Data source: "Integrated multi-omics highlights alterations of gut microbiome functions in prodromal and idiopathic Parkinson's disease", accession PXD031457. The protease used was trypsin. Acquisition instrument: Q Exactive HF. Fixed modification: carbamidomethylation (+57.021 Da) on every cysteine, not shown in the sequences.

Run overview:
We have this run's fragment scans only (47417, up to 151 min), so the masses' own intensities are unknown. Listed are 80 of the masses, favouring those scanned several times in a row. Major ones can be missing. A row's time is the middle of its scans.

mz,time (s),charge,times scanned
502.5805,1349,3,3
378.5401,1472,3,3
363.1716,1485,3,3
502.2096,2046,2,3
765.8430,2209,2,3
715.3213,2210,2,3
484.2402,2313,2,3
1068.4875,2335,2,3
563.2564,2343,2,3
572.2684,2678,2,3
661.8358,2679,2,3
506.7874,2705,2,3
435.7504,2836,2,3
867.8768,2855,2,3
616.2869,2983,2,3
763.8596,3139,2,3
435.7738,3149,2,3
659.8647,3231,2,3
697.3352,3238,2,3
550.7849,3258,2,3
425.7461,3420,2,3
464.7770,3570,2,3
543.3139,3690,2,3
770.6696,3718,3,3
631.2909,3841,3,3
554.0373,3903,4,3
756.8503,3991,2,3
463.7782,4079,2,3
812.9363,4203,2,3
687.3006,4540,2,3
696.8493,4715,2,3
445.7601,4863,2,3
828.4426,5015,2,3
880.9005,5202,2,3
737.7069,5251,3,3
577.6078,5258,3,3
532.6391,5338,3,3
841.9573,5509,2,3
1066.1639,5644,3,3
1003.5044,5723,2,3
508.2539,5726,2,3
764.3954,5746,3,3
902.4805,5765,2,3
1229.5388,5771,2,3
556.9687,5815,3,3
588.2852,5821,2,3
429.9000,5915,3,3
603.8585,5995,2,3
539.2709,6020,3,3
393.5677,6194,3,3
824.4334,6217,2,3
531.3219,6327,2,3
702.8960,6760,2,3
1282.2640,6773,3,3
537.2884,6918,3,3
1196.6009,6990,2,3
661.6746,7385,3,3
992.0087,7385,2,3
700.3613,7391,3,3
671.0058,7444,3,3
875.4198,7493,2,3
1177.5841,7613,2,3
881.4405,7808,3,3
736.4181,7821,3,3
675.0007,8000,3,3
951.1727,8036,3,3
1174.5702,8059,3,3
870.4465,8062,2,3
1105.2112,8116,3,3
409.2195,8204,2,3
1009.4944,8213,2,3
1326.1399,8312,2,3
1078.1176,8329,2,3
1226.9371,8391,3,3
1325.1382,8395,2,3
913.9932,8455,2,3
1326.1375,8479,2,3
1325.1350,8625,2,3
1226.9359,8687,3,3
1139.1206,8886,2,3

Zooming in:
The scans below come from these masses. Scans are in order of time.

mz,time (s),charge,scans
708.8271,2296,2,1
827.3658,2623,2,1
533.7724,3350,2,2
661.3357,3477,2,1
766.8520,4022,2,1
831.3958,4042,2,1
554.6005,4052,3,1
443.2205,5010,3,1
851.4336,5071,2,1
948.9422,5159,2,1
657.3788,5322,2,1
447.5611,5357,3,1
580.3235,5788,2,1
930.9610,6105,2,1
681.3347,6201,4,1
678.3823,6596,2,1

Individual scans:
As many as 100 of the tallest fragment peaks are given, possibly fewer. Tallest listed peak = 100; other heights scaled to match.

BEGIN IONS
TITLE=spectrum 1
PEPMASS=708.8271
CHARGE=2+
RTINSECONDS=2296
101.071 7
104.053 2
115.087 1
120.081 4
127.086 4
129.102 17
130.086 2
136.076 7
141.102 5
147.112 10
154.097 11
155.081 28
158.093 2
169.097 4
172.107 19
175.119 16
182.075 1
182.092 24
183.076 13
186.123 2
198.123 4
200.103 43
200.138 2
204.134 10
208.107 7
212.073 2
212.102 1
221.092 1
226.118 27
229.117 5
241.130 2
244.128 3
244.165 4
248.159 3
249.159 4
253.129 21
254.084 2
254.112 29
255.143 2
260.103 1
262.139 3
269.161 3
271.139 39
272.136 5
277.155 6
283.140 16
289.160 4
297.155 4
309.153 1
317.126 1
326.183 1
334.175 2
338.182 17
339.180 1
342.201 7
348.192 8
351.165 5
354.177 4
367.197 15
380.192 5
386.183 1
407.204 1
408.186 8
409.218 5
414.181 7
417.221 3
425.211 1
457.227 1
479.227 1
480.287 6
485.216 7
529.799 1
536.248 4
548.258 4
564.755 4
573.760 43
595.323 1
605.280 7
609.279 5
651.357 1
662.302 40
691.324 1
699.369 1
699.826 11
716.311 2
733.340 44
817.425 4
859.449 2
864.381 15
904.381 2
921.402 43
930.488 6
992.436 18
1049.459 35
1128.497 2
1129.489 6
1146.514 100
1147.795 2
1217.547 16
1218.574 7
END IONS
Fragment matches: y1 175.119, y2 289.160, y3 417.221, y4 548.258, y5 605.280, y6 662.302, y7 733.340, y8 864.381, y9 921.402, y10 992.436, y11 1049.459, y12 1146.514, y12^2 573.760, y13 1217.547, y13^2 609.279, b2 200.103, b3 271.139, b5 425.211, b13 1128.497, y1-17 158.093, y2-17 272.136, y7-17 716.311, y9-17 904.381, y12-17 1129.489, b2-18 182.092, b2-17 183.076, b3-18 253.129, b3-17 254.112, b4-17 351.165, b5-18 407.204, b5-17 408.186, b6-17 479.227, b7-17 536.248, a1 101.071, a2 172.107, prec-18^2 699.826, internal-PG-28 127.086, internal-AP-28 141.102, internal-PG 155.081, internal-AP 169.097, internal-APG 226.118, internal-PGAG 283.140, internal-AAPG 297.155, internal-GMQ 317.126, internal-PGAGM 414.181, internal-PGAGMA 485.216, imm(M) 104.053
Best match: QAAPGAGMAGGMQNR
Conf.: very high, 99%
Other candidates: -

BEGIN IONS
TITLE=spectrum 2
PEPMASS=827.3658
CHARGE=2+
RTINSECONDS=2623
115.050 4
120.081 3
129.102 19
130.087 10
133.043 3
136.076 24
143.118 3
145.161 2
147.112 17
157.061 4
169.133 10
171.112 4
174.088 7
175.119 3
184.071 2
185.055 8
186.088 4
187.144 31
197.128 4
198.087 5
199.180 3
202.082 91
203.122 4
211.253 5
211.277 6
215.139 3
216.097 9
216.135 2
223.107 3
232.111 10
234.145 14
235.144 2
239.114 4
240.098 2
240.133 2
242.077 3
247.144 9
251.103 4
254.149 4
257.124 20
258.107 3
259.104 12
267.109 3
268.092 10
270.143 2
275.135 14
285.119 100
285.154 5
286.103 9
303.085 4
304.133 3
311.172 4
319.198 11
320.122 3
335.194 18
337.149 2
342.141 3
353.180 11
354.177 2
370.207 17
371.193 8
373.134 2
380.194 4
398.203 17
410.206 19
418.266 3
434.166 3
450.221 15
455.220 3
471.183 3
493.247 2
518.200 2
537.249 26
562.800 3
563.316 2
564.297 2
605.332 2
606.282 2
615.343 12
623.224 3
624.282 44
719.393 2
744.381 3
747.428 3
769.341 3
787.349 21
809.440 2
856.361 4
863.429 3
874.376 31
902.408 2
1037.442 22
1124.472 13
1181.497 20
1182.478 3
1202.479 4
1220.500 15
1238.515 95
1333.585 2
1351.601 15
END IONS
Fragment matches: y1 147.112, y2 234.145, y3 335.194, y4 450.221, y5 537.249, y6 624.282, y7 787.349, y8 874.376, y9 1037.442, y10 1124.472, y11 1181.497, y12 1238.515, y13 1351.601, b2 202.082, y1-18 129.102, y1-17 130.087, y2-18 216.135, y7-18 769.341, y8-18 856.361, y12-18 1220.500, y13-18 1333.585, b2-18 184.071, b2-17 185.055, b3-18 285.119, b3-17 286.103, b4-18 398.203, b5-18 455.220, a2 174.088, a3 275.135, internal-GG 115.050, internal-IG-28 143.118, internal-IG 171.112, internal-TI-28 187.144, internal-TI-18 197.128, internal-NT-18 198.087, internal-TI 215.139, internal-NT 216.097, internal-SY-28 223.107, internal-SY 251.103, imm(Y) 136.076
Best match: SNTIGGSYSYSSDTSK
Conf.: very high, 99%
Other candidates: -

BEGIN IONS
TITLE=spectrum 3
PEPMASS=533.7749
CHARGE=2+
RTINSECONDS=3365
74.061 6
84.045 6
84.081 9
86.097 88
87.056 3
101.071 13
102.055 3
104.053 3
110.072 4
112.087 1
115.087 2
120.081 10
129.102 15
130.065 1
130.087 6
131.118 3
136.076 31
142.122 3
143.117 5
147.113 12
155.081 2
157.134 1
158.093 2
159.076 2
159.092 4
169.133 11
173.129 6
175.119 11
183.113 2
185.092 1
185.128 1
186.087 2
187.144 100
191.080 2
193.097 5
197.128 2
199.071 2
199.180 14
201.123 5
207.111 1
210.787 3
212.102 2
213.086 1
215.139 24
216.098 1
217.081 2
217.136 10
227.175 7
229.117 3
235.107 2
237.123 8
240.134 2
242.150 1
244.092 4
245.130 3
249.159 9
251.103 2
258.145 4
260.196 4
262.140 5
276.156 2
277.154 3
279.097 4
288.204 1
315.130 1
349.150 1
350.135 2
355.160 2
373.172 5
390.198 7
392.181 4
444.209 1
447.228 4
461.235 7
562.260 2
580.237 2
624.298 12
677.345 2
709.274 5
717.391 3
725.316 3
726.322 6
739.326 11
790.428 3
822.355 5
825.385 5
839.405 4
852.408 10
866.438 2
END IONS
Fragment matches: y1 147.113, y2 276.156, y3 390.198, y4 461.235, y5 624.298, y6 739.326, y7 852.408, b2 215.139, b6 677.345, y1-18 129.102, y1-17 130.087, y2-18 258.145, y3-17 373.172, y4-17 444.209, b2-18 197.128, a1 74.061, a2 187.144, internal-AN-28 158.093, internal-AN 186.087, internal-LL-28 199.180, internal-LD-28 201.123, internal-YA-28 207.111, internal-NE-28 216.098, internal-LL 227.175, internal-LD 229.117, internal-YA 235.107, internal-NE 244.092, internal-DY-28 251.103, internal-DY 279.097, internal-ANE 315.130, internal-YAN 349.150, internal-DYA 350.135, internal-LDY 392.181, imm(E-18) 84.045, imm(K-17) 84.081, imm(L/I) 86.097, imm(N) 87.056, imm(E) 102.055, imm(Y) 136.076
Best match: TLLDYANEK
Conf.: very high, 99%
Other candidates: -

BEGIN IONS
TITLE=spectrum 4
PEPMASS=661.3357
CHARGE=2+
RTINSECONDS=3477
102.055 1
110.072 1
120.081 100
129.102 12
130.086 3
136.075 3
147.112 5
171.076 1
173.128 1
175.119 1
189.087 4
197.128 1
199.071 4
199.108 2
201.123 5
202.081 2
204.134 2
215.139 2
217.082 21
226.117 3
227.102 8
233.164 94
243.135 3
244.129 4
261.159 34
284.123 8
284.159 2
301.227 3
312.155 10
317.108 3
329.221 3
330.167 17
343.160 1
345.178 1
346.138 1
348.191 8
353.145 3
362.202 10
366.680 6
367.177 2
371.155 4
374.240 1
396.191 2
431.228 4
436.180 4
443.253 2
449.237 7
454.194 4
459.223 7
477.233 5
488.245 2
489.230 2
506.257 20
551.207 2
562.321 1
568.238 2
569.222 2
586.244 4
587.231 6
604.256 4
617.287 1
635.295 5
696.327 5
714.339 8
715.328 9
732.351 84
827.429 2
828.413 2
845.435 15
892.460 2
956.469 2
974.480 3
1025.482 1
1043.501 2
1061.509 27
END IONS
Fragment matches: y1 147.112, y3 362.202, y4 449.237, y5 506.257, y6 635.295, y7 732.351, y7^2 366.680, y8 845.435, y9 974.480, b2 261.159, b3 348.191, b4 477.233, b10 1061.509, y1-18 129.102, y1-17 130.086, y2-17 244.129, y3-17 345.178, y4-18 431.228, y5-18 488.245, y5-17 489.230, y6-18 617.287, y7-18 714.339, y7-17 715.328, y8-18 827.429, y8-17 828.413, y9-18 956.469, b4-18 459.223, b10-18 1043.501, a2 233.164, internal-ST-18 171.076, internal-LS-28 173.128, internal-ST 189.087, internal-SE-18 199.071, internal-PE-28 199.108, internal-LS 201.123, internal-EL-28 215.139, internal-SE 217.082, internal-PE 227.102, internal-EL 243.135, internal-PEG 284.123, internal-LSE-18 312.155, internal-LSE 330.167, internal-PEGS 371.155, internal-PEGSTN 586.244, imm(E) 102.055, imm(F) 120.081
Best match: FLSELPEGSTNK
Conf.: very high, 99%
Other candidates: -

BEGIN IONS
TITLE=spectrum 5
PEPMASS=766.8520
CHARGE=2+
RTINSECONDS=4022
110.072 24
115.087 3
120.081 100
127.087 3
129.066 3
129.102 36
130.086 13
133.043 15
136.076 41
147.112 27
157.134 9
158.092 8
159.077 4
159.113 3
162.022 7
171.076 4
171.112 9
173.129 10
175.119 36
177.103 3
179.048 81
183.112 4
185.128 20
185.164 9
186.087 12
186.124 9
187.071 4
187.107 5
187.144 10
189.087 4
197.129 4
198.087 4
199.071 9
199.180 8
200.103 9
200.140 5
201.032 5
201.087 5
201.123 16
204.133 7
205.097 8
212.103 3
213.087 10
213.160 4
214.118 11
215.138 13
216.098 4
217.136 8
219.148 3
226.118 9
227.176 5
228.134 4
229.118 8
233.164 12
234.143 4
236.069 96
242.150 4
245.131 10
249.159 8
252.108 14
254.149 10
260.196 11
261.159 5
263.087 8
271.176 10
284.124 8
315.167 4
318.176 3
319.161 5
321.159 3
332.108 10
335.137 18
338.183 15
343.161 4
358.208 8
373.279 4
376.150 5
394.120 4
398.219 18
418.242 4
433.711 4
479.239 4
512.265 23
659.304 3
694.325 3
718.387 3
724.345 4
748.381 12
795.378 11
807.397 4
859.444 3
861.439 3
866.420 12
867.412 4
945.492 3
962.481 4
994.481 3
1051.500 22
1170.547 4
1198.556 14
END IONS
Fragment matches: y1 179.048, y2 236.069, y3 335.137, b2 261.159, b3 398.219, b4 512.265, b6 724.345, b7 795.378, b8 866.420, b8^2 433.711, b9 994.481, b10 1051.500, b11 1198.556, a2 233.164, internal-PDA 284.124, imm(H) 110.072, imm(F) 120.081, imm(C(cam)) 133.043
Best match: FLHNPDAAQGFVGC
Conf.: very high, 99%
Other candidates: -

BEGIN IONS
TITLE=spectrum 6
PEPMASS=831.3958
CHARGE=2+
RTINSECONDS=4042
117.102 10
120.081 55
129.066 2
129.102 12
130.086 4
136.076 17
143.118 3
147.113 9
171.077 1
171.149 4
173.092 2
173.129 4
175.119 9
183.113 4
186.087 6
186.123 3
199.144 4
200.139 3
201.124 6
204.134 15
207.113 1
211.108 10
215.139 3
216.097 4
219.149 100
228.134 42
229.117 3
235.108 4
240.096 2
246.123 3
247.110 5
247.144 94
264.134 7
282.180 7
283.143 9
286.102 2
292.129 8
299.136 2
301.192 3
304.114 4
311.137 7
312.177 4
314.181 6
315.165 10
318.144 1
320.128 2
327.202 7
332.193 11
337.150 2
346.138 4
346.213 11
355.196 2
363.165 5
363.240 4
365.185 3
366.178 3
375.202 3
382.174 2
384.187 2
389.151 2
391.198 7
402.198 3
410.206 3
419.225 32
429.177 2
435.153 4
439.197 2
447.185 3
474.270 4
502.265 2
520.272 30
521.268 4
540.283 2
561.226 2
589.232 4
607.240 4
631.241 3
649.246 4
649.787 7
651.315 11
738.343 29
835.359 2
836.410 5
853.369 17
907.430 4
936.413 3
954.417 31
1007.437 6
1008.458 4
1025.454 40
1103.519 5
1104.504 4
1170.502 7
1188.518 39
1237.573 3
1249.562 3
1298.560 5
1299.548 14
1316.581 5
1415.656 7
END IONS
Fragment matches: y1 147.113, y2 204.134, y3 332.193, y4 419.225, y5 520.272, y6 651.315, y7 738.343, y8 853.369, y9 954.417, y10 1025.454, y11 1188.518, y12 1316.581, y13 1415.656, b2 247.144, b3 346.213, b4 474.270, y1-18 129.102, y1-17 130.086, y2-18 186.123, y3-18 314.181, y3-17 315.165, y4-17 402.198, y5-18 502.265, y8-18 835.359, y9-18 936.413, y10-18 1007.437, y11-18 1170.502, y12-18 1298.560, y12-17 1299.548, y12-18^2 649.787, a2 219.149, internal-VV-28 171.149, internal-AT 173.092, internal-QG 186.087, internal-VV 199.144, internal-VQ-28 200.139, internal-YA-28 207.113, internal-SQ 216.097, internal-VQ 228.134, internal-YA 235.108, internal-QY-28 264.134, internal-TDS-18 286.102, internal-QY 292.129, internal-TDS 304.114, internal-SMT 320.128, internal-VVQ 327.202, internal-QYA 363.165, internal-VQY 391.198, internal-TDSM 435.153, imm(F) 120.081, imm(Y) 136.076
Best match: FVVQYATDSMTSQGK
Conf.: very high, 99%
Other candidates: -

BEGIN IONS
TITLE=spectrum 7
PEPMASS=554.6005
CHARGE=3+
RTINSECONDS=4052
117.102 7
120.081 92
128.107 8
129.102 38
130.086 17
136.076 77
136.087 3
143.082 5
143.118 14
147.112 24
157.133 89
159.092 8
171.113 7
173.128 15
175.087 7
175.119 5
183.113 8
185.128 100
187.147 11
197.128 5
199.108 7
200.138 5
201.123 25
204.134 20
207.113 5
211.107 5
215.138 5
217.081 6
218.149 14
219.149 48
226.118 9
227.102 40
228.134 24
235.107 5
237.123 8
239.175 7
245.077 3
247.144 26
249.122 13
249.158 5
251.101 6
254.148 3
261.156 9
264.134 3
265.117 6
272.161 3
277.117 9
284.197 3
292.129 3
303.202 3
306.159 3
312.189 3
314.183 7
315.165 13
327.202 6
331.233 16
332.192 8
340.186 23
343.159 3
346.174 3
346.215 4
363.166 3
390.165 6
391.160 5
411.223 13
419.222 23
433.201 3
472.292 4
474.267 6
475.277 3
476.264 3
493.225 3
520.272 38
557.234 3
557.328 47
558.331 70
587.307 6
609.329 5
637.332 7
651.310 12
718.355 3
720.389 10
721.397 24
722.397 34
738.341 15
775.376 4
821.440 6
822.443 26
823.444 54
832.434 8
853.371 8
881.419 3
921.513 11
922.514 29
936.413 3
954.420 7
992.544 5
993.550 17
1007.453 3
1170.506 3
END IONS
Same neutral mass as scan 6, in a different charge state and at about the same time. The peaks in common include scan 6's y2, y3, y4, y5, y6, y7, y8 and y9.
Fragment matches: y1 147.112, y2 204.134, y3 332.192, y4 419.222, y5 520.272, y6 651.310, y7 738.341, y8 853.371, y9 954.420, b2 247.144, b3 346.215, b4 474.267, b5 637.332, y1-18 129.102, y1-17 130.086, y3-18 314.183, y3-17 315.165, y9-18 936.413, y10-18 1007.453, y11-18 1170.506, a2 219.149, internal-VVQ 327.202, internal-QYA 363.166, imm(F) 120.081, imm(Y) 136.076
Best match: FVVQYATDSMTSQGK
Conf.: very high, 99%
Other candidates: -

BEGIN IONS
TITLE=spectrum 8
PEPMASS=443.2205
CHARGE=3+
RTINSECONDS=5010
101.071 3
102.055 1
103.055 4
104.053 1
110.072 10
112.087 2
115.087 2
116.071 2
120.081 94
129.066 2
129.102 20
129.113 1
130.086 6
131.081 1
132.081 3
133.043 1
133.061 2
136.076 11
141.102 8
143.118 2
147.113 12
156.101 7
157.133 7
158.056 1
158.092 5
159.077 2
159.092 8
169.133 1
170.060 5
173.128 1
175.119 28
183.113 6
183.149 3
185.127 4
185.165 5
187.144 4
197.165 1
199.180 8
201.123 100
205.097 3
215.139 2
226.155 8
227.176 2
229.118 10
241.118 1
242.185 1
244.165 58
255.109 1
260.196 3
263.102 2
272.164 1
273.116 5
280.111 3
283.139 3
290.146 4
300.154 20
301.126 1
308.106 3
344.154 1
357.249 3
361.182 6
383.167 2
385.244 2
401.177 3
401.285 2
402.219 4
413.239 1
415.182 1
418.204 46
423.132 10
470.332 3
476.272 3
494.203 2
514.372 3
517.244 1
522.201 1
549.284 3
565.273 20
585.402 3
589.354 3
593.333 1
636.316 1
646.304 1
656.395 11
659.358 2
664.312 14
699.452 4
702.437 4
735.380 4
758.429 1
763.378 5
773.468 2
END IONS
Fragment matches: y1 175.119, y2 290.146, y3 361.182, y4 418.204, y5 565.273, y5^2 283.139, b2 242.185, b3 402.219, b4 549.284, b5 664.312, b6 763.378, y1-17 158.092, y2-17 273.116, y3-17 344.154, y4-17 401.177, b5-18 646.304, a5 636.316, a6 735.380, internal-CFD 423.132, internal-CFDV 522.201, imm(R-17) 112.087, imm(F) 120.081, imm(R) 129.113, imm(C(cam)) 133.043
Best match: KLCFDVFGADR
Conf.: very high, 99%
Other candidates: -

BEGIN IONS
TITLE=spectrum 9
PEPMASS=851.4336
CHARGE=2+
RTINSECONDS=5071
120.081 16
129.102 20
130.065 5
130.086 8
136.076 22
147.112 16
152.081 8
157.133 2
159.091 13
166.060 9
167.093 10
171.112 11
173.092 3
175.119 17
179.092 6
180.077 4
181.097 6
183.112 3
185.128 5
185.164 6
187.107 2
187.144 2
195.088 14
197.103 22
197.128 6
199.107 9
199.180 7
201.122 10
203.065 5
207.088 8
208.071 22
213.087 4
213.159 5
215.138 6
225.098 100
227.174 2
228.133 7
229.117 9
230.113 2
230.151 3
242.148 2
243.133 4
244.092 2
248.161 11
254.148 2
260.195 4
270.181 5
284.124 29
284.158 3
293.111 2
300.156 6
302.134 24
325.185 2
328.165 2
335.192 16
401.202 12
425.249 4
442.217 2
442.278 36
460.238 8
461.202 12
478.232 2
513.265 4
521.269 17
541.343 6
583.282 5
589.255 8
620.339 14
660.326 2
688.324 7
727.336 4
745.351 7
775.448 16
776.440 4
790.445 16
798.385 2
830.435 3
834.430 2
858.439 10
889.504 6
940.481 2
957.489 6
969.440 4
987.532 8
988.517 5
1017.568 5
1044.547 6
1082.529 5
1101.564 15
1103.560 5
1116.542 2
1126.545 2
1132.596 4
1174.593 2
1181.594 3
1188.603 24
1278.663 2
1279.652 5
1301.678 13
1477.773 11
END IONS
Fragment matches: y1 147.112, y2 248.161, y3 335.192, y4 521.269, y5 620.339, y7 790.445, y8 889.504, y9 1017.568, y10 1132.596, y11 1279.652, y13 1477.773, b2 225.098, b9 969.440, b10 1082.529, b11 1181.594, y1-18 129.102, y1-17 130.086, y2-18 230.151, b2-18 207.088, a2 197.103, internal-VGI 270.181, internal-PTFD 461.202, internal-PTFDQV 688.324, imm(F) 120.081, imm(W) 159.091
Best match: SHPTFDQVGIVWSTK
Conf.: very high, 99%
Other candidates: -

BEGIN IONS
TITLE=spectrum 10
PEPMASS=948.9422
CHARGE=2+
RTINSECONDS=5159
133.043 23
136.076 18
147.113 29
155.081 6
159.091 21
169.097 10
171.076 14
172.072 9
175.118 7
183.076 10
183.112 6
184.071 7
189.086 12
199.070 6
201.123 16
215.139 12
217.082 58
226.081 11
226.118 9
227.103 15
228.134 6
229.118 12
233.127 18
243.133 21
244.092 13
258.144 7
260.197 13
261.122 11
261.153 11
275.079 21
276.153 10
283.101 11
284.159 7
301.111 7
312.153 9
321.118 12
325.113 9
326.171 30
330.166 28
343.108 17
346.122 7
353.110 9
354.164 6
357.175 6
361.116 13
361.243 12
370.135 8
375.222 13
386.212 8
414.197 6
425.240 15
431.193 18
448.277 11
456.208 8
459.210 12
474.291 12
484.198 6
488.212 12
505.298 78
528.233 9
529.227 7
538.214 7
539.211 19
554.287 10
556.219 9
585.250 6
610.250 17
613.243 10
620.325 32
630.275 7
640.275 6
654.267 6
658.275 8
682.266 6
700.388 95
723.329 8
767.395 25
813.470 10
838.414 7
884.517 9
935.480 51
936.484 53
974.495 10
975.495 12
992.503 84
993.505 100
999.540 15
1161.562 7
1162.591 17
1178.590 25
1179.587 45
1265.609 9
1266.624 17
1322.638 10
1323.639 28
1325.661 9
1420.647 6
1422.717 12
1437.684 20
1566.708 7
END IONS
Fragment matches: y1 147.113, y2 276.153, y3 375.222, y4 474.291, y6 700.388, y7 813.470, y8 884.517, y9 999.540, y10 1162.591, y11 1325.661, y12 1422.717, b3 361.116, y2-18 258.144, b2-18 183.076, b3-18 343.108, imm(C(cam)) 133.043, imm(Y) 136.076
Best match: EACNPYYDAIPEVVEK
Conf.: very high, 99%
Other candidates: -

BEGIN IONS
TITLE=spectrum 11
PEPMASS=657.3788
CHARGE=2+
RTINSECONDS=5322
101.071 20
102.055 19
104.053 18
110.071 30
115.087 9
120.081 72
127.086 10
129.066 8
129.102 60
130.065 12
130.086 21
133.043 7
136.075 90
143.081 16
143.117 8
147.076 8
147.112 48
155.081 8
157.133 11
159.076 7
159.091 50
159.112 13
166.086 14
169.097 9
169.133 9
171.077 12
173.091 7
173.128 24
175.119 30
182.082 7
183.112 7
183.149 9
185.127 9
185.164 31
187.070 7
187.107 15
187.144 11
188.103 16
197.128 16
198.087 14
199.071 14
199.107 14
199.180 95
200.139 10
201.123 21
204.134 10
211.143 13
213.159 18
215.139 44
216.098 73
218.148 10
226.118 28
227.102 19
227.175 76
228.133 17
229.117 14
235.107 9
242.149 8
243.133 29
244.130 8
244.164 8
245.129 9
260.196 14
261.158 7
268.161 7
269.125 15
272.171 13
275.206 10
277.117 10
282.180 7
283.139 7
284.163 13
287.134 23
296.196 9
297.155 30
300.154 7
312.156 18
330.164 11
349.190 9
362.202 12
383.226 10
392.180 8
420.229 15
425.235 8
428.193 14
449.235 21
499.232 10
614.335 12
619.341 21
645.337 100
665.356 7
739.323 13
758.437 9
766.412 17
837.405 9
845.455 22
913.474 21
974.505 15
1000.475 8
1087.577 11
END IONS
Fragment matches: y1 147.112, y2 218.148, y3 349.190, y4 420.229, y6 645.337, y8 845.455, y9 974.505, y10 1087.577, b2 227.175, y1-18 129.102, y1-17 130.086, y2-18 200.139, y2-17 201.123, a2 199.180, internal-PQA 297.155, internal-IES-18 312.156, internal-IES 330.164, internal-PQAM 428.193, internal-PQAMA 499.232, imm(Q) 101.071, imm(E) 102.055, imm(M) 104.053
Best match: LLIESIPQAMAK
Conf.: very high, 99%
Other candidates: -
Probably mixed in: NTAIFFGLSGTGK (2+), giving y2 204.134, b2 216.098, b3 287.134, y4 362.202, y5 449.235, y7 619.341, y8 766.412, y9 913.474

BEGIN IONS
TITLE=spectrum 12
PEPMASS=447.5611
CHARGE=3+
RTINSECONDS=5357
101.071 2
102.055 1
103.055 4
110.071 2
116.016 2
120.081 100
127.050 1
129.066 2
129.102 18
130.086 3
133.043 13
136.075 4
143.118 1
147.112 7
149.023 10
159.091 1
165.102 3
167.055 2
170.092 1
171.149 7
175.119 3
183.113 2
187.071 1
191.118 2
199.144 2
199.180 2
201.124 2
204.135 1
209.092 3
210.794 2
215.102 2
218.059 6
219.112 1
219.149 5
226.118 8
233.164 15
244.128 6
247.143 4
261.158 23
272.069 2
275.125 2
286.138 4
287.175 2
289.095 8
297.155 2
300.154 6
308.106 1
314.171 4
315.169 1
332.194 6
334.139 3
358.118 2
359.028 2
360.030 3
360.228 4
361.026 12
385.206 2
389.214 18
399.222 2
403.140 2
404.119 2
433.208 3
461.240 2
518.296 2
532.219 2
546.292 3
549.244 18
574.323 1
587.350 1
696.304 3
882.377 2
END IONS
Fragment matches: y1 147.112, y3 332.194, y4 389.214, y5 549.244, y5^2 275.125, y8 882.377, b2 261.158, b3 360.228, b5 574.323, y1-18 129.102, y1-17 130.086, y2-17 244.128, y3-17 315.169, y5-17 532.219, a2 233.164, internal-GA-28 101.071, internal-GA 129.066, internal-VV-28 171.149, internal-DA 187.071, internal-AF-28 191.118, internal-VV 199.144, internal-VD 215.102, internal-CG 218.059, internal-AF 219.112, internal-FV-28 219.149, internal-FV 247.143, internal-VDA 286.138, internal-CGA 289.095, internal-FC 308.106, internal-VVD 314.171, internal-DAF 334.139, internal-VVDA 385.206, internal-CGAN 403.140, internal-VDAF 433.208, internal-FVVD 461.240, imm(F) 120.081, imm(C(cam)) 133.043
Best match: LFVVDAFCGANK
Conf.: very high, 99%
Other candidates: -

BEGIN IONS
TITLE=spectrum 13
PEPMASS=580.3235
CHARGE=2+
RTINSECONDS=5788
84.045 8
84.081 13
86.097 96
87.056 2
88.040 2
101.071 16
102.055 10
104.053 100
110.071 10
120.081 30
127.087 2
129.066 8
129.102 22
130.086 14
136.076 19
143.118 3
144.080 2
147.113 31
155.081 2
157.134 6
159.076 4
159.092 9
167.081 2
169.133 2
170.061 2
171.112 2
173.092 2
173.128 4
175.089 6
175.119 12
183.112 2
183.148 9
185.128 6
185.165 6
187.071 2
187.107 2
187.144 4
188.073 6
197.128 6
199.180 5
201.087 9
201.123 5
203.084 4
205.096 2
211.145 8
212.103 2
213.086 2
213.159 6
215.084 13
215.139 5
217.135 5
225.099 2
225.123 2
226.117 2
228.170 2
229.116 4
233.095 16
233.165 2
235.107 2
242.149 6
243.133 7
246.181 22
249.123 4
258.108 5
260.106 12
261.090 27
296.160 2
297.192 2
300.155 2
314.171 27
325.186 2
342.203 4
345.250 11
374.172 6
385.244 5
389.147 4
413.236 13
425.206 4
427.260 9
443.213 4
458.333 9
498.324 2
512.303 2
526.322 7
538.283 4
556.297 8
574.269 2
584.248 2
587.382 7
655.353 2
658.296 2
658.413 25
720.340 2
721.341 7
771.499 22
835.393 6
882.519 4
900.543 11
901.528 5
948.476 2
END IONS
Fragment matches: y1 147.113, y2 246.181, y3 345.250, y4 458.333, y5 587.382, y6 658.413, y7 771.499, y8 900.543, b2 129.066, b3 260.106, b4 389.147, y1-18 129.102, y1-17 130.086, y2-18 228.170, a2 101.071, internal-LA-28 157.134, internal-AE-28 173.092, internal-AM-28 175.089, internal-LA 185.128, internal-LV-28 185.165, internal-AE 201.087, internal-AM 203.084, internal-LV 213.159, internal-EL-28 215.139, internal-EL-18 225.123, internal-ME-28 233.095, internal-EL 243.133, internal-ME 261.090, internal-ELA-18 296.160, internal-ELA 314.171, internal-ELV 342.203, internal-MEL 374.172, internal-AELV 413.236, internal-ELAE 443.213, imm(E-18) 84.045, imm(K-17) 84.081, imm(L/I) 86.097, imm(E) 102.055, imm(M) 104.053
Best match: GAMELAELVVK
Conf.: very high, 99%
Other candidates: -

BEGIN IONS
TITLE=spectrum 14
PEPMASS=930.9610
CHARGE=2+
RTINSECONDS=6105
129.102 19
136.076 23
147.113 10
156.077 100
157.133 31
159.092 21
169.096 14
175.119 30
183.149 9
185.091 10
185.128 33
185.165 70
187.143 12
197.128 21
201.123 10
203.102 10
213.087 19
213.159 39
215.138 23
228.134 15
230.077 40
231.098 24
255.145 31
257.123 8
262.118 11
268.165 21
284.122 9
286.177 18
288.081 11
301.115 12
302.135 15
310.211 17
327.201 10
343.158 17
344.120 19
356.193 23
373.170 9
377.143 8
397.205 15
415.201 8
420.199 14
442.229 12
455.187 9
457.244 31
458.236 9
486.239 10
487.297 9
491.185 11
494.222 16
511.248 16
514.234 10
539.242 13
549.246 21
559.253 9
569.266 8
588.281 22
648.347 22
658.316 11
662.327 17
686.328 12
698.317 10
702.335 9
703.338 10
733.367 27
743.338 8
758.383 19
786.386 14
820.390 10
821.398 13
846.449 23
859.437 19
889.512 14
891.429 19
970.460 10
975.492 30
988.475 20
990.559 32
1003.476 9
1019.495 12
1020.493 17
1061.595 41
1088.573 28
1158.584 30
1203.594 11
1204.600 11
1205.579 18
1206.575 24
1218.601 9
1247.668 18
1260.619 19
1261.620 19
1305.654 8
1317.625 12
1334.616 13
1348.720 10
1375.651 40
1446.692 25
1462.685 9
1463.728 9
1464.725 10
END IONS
Fragment matches: y1 156.077, y2 255.145, y3 356.193, y4 457.244, y5 588.281, y7 758.383, y8 859.437, y9 988.475, y11 1158.584, y12 1305.654, b2 213.159, b3 327.201, b4 442.229, b6 703.338, y9-18 970.460, b5-17 539.242, b7-17 743.338, a2 185.165, internal-LND 343.158, internal-NDN 344.120, internal-DNF 377.143, internal-NDNF 491.185
Best match: VLNDNFGIETGLMTTVH
Conf.: very high, 99%
Other candidates: -

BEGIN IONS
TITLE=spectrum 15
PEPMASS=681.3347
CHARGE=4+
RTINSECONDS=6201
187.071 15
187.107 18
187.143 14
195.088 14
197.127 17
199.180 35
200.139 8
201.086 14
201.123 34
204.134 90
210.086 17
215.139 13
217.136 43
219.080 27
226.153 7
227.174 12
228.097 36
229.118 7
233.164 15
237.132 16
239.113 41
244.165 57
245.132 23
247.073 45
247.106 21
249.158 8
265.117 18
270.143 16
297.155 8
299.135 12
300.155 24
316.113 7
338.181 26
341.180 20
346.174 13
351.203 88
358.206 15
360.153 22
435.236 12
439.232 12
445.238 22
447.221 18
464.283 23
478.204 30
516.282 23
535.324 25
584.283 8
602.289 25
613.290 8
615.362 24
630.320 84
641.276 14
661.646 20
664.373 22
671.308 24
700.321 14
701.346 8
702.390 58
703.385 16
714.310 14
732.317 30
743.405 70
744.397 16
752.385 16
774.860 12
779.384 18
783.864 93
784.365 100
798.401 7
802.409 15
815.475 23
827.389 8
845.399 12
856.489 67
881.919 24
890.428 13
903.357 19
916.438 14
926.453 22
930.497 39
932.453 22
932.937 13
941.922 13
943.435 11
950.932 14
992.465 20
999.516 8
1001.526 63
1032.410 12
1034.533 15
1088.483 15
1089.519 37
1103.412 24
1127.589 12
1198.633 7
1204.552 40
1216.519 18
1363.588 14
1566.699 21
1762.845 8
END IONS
Fragment matches: y2 204.134, y3 351.203, y4 464.283, y5 535.324, y6 664.373, y7 779.384, y8 926.453, y9 1089.519, y10 1204.552, y11^2 671.308, y14 1566.699, y14^2 783.864, y16 1762.845, y16^2 881.919, y17^2 932.453, y2-17 187.107, y14-18^2 774.860, y18-17^2 992.465, b3-18 228.097, b4-18 341.180, internal-DEA 316.113, internal-TVH 338.181, internal-VHTP 435.236, internal-TVHT 439.232, internal-PAGHD 478.204, y14^2 M+1 784.365
Best match: ASSLYTVHTPVPAGHDYFDEALFGK
Conf.: very high, 99%
Other candidates: -

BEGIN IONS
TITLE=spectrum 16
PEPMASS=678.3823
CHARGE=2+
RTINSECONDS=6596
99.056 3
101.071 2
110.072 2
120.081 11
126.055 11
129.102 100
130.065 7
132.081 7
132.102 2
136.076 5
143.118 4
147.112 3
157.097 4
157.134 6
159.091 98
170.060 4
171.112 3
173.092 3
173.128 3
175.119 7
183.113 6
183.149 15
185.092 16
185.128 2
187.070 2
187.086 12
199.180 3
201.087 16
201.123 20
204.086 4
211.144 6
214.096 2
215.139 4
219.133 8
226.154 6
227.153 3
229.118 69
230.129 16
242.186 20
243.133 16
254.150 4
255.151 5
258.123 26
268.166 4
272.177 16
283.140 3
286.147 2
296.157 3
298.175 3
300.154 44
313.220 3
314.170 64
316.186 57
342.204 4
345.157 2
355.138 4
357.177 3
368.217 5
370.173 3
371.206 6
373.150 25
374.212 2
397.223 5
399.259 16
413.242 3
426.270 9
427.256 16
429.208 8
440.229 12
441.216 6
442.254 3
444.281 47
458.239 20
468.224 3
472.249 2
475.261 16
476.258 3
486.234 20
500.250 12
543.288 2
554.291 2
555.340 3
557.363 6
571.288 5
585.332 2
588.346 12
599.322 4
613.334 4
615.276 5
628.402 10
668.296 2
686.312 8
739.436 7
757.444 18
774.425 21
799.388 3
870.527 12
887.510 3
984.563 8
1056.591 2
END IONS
Fragment matches: y1 132.102, y2 219.133, y3 316.186, y4 444.281, y5 557.363, y6 628.402, y7 757.444, y8 870.527, b2 229.118, b3 300.154, b4 486.234, b5 599.322, y3-18 298.175, y4-18 426.270, y4-17 427.256, y7-18 739.436, b4-18 468.224, a2 201.123, a4 458.239, internal-LEA-18 296.157, internal-AIK 313.220, internal-LEA 314.170, internal-AWL 371.206, internal-DAW 373.150, internal-AWLE 500.250, imm(W) 159.091
Best match: IDAWLEAIKPSL
Conf.: very high, 99%
Other candidates: -

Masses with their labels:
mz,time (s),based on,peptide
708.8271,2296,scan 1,QAAPGAGMAGGMQNR
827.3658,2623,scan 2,SNTIGGSYSYSSDTSK
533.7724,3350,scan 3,TLLDYANEK
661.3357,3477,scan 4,FLSELPEGSTNK
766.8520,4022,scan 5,FLHNPDAAQGFVGC
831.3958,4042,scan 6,FVVQYATDSMTSQGK
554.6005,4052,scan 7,FVVQYATDSMTSQGK
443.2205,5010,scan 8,KLCFDVFGADR
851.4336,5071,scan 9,SHPTFDQVGIVWSTK
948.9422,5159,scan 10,EACNPYYDAIPEVVEK
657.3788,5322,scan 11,LLIESIPQAMAK
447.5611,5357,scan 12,LFVVDAFCGANK
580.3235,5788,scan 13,GAMELAELVVK
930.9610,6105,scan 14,VLNDNFGIETGLMTTVH
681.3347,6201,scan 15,ASSLYTVHTPVPAGHDYFDEALFGK
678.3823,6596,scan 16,IDAWLEAIKPSL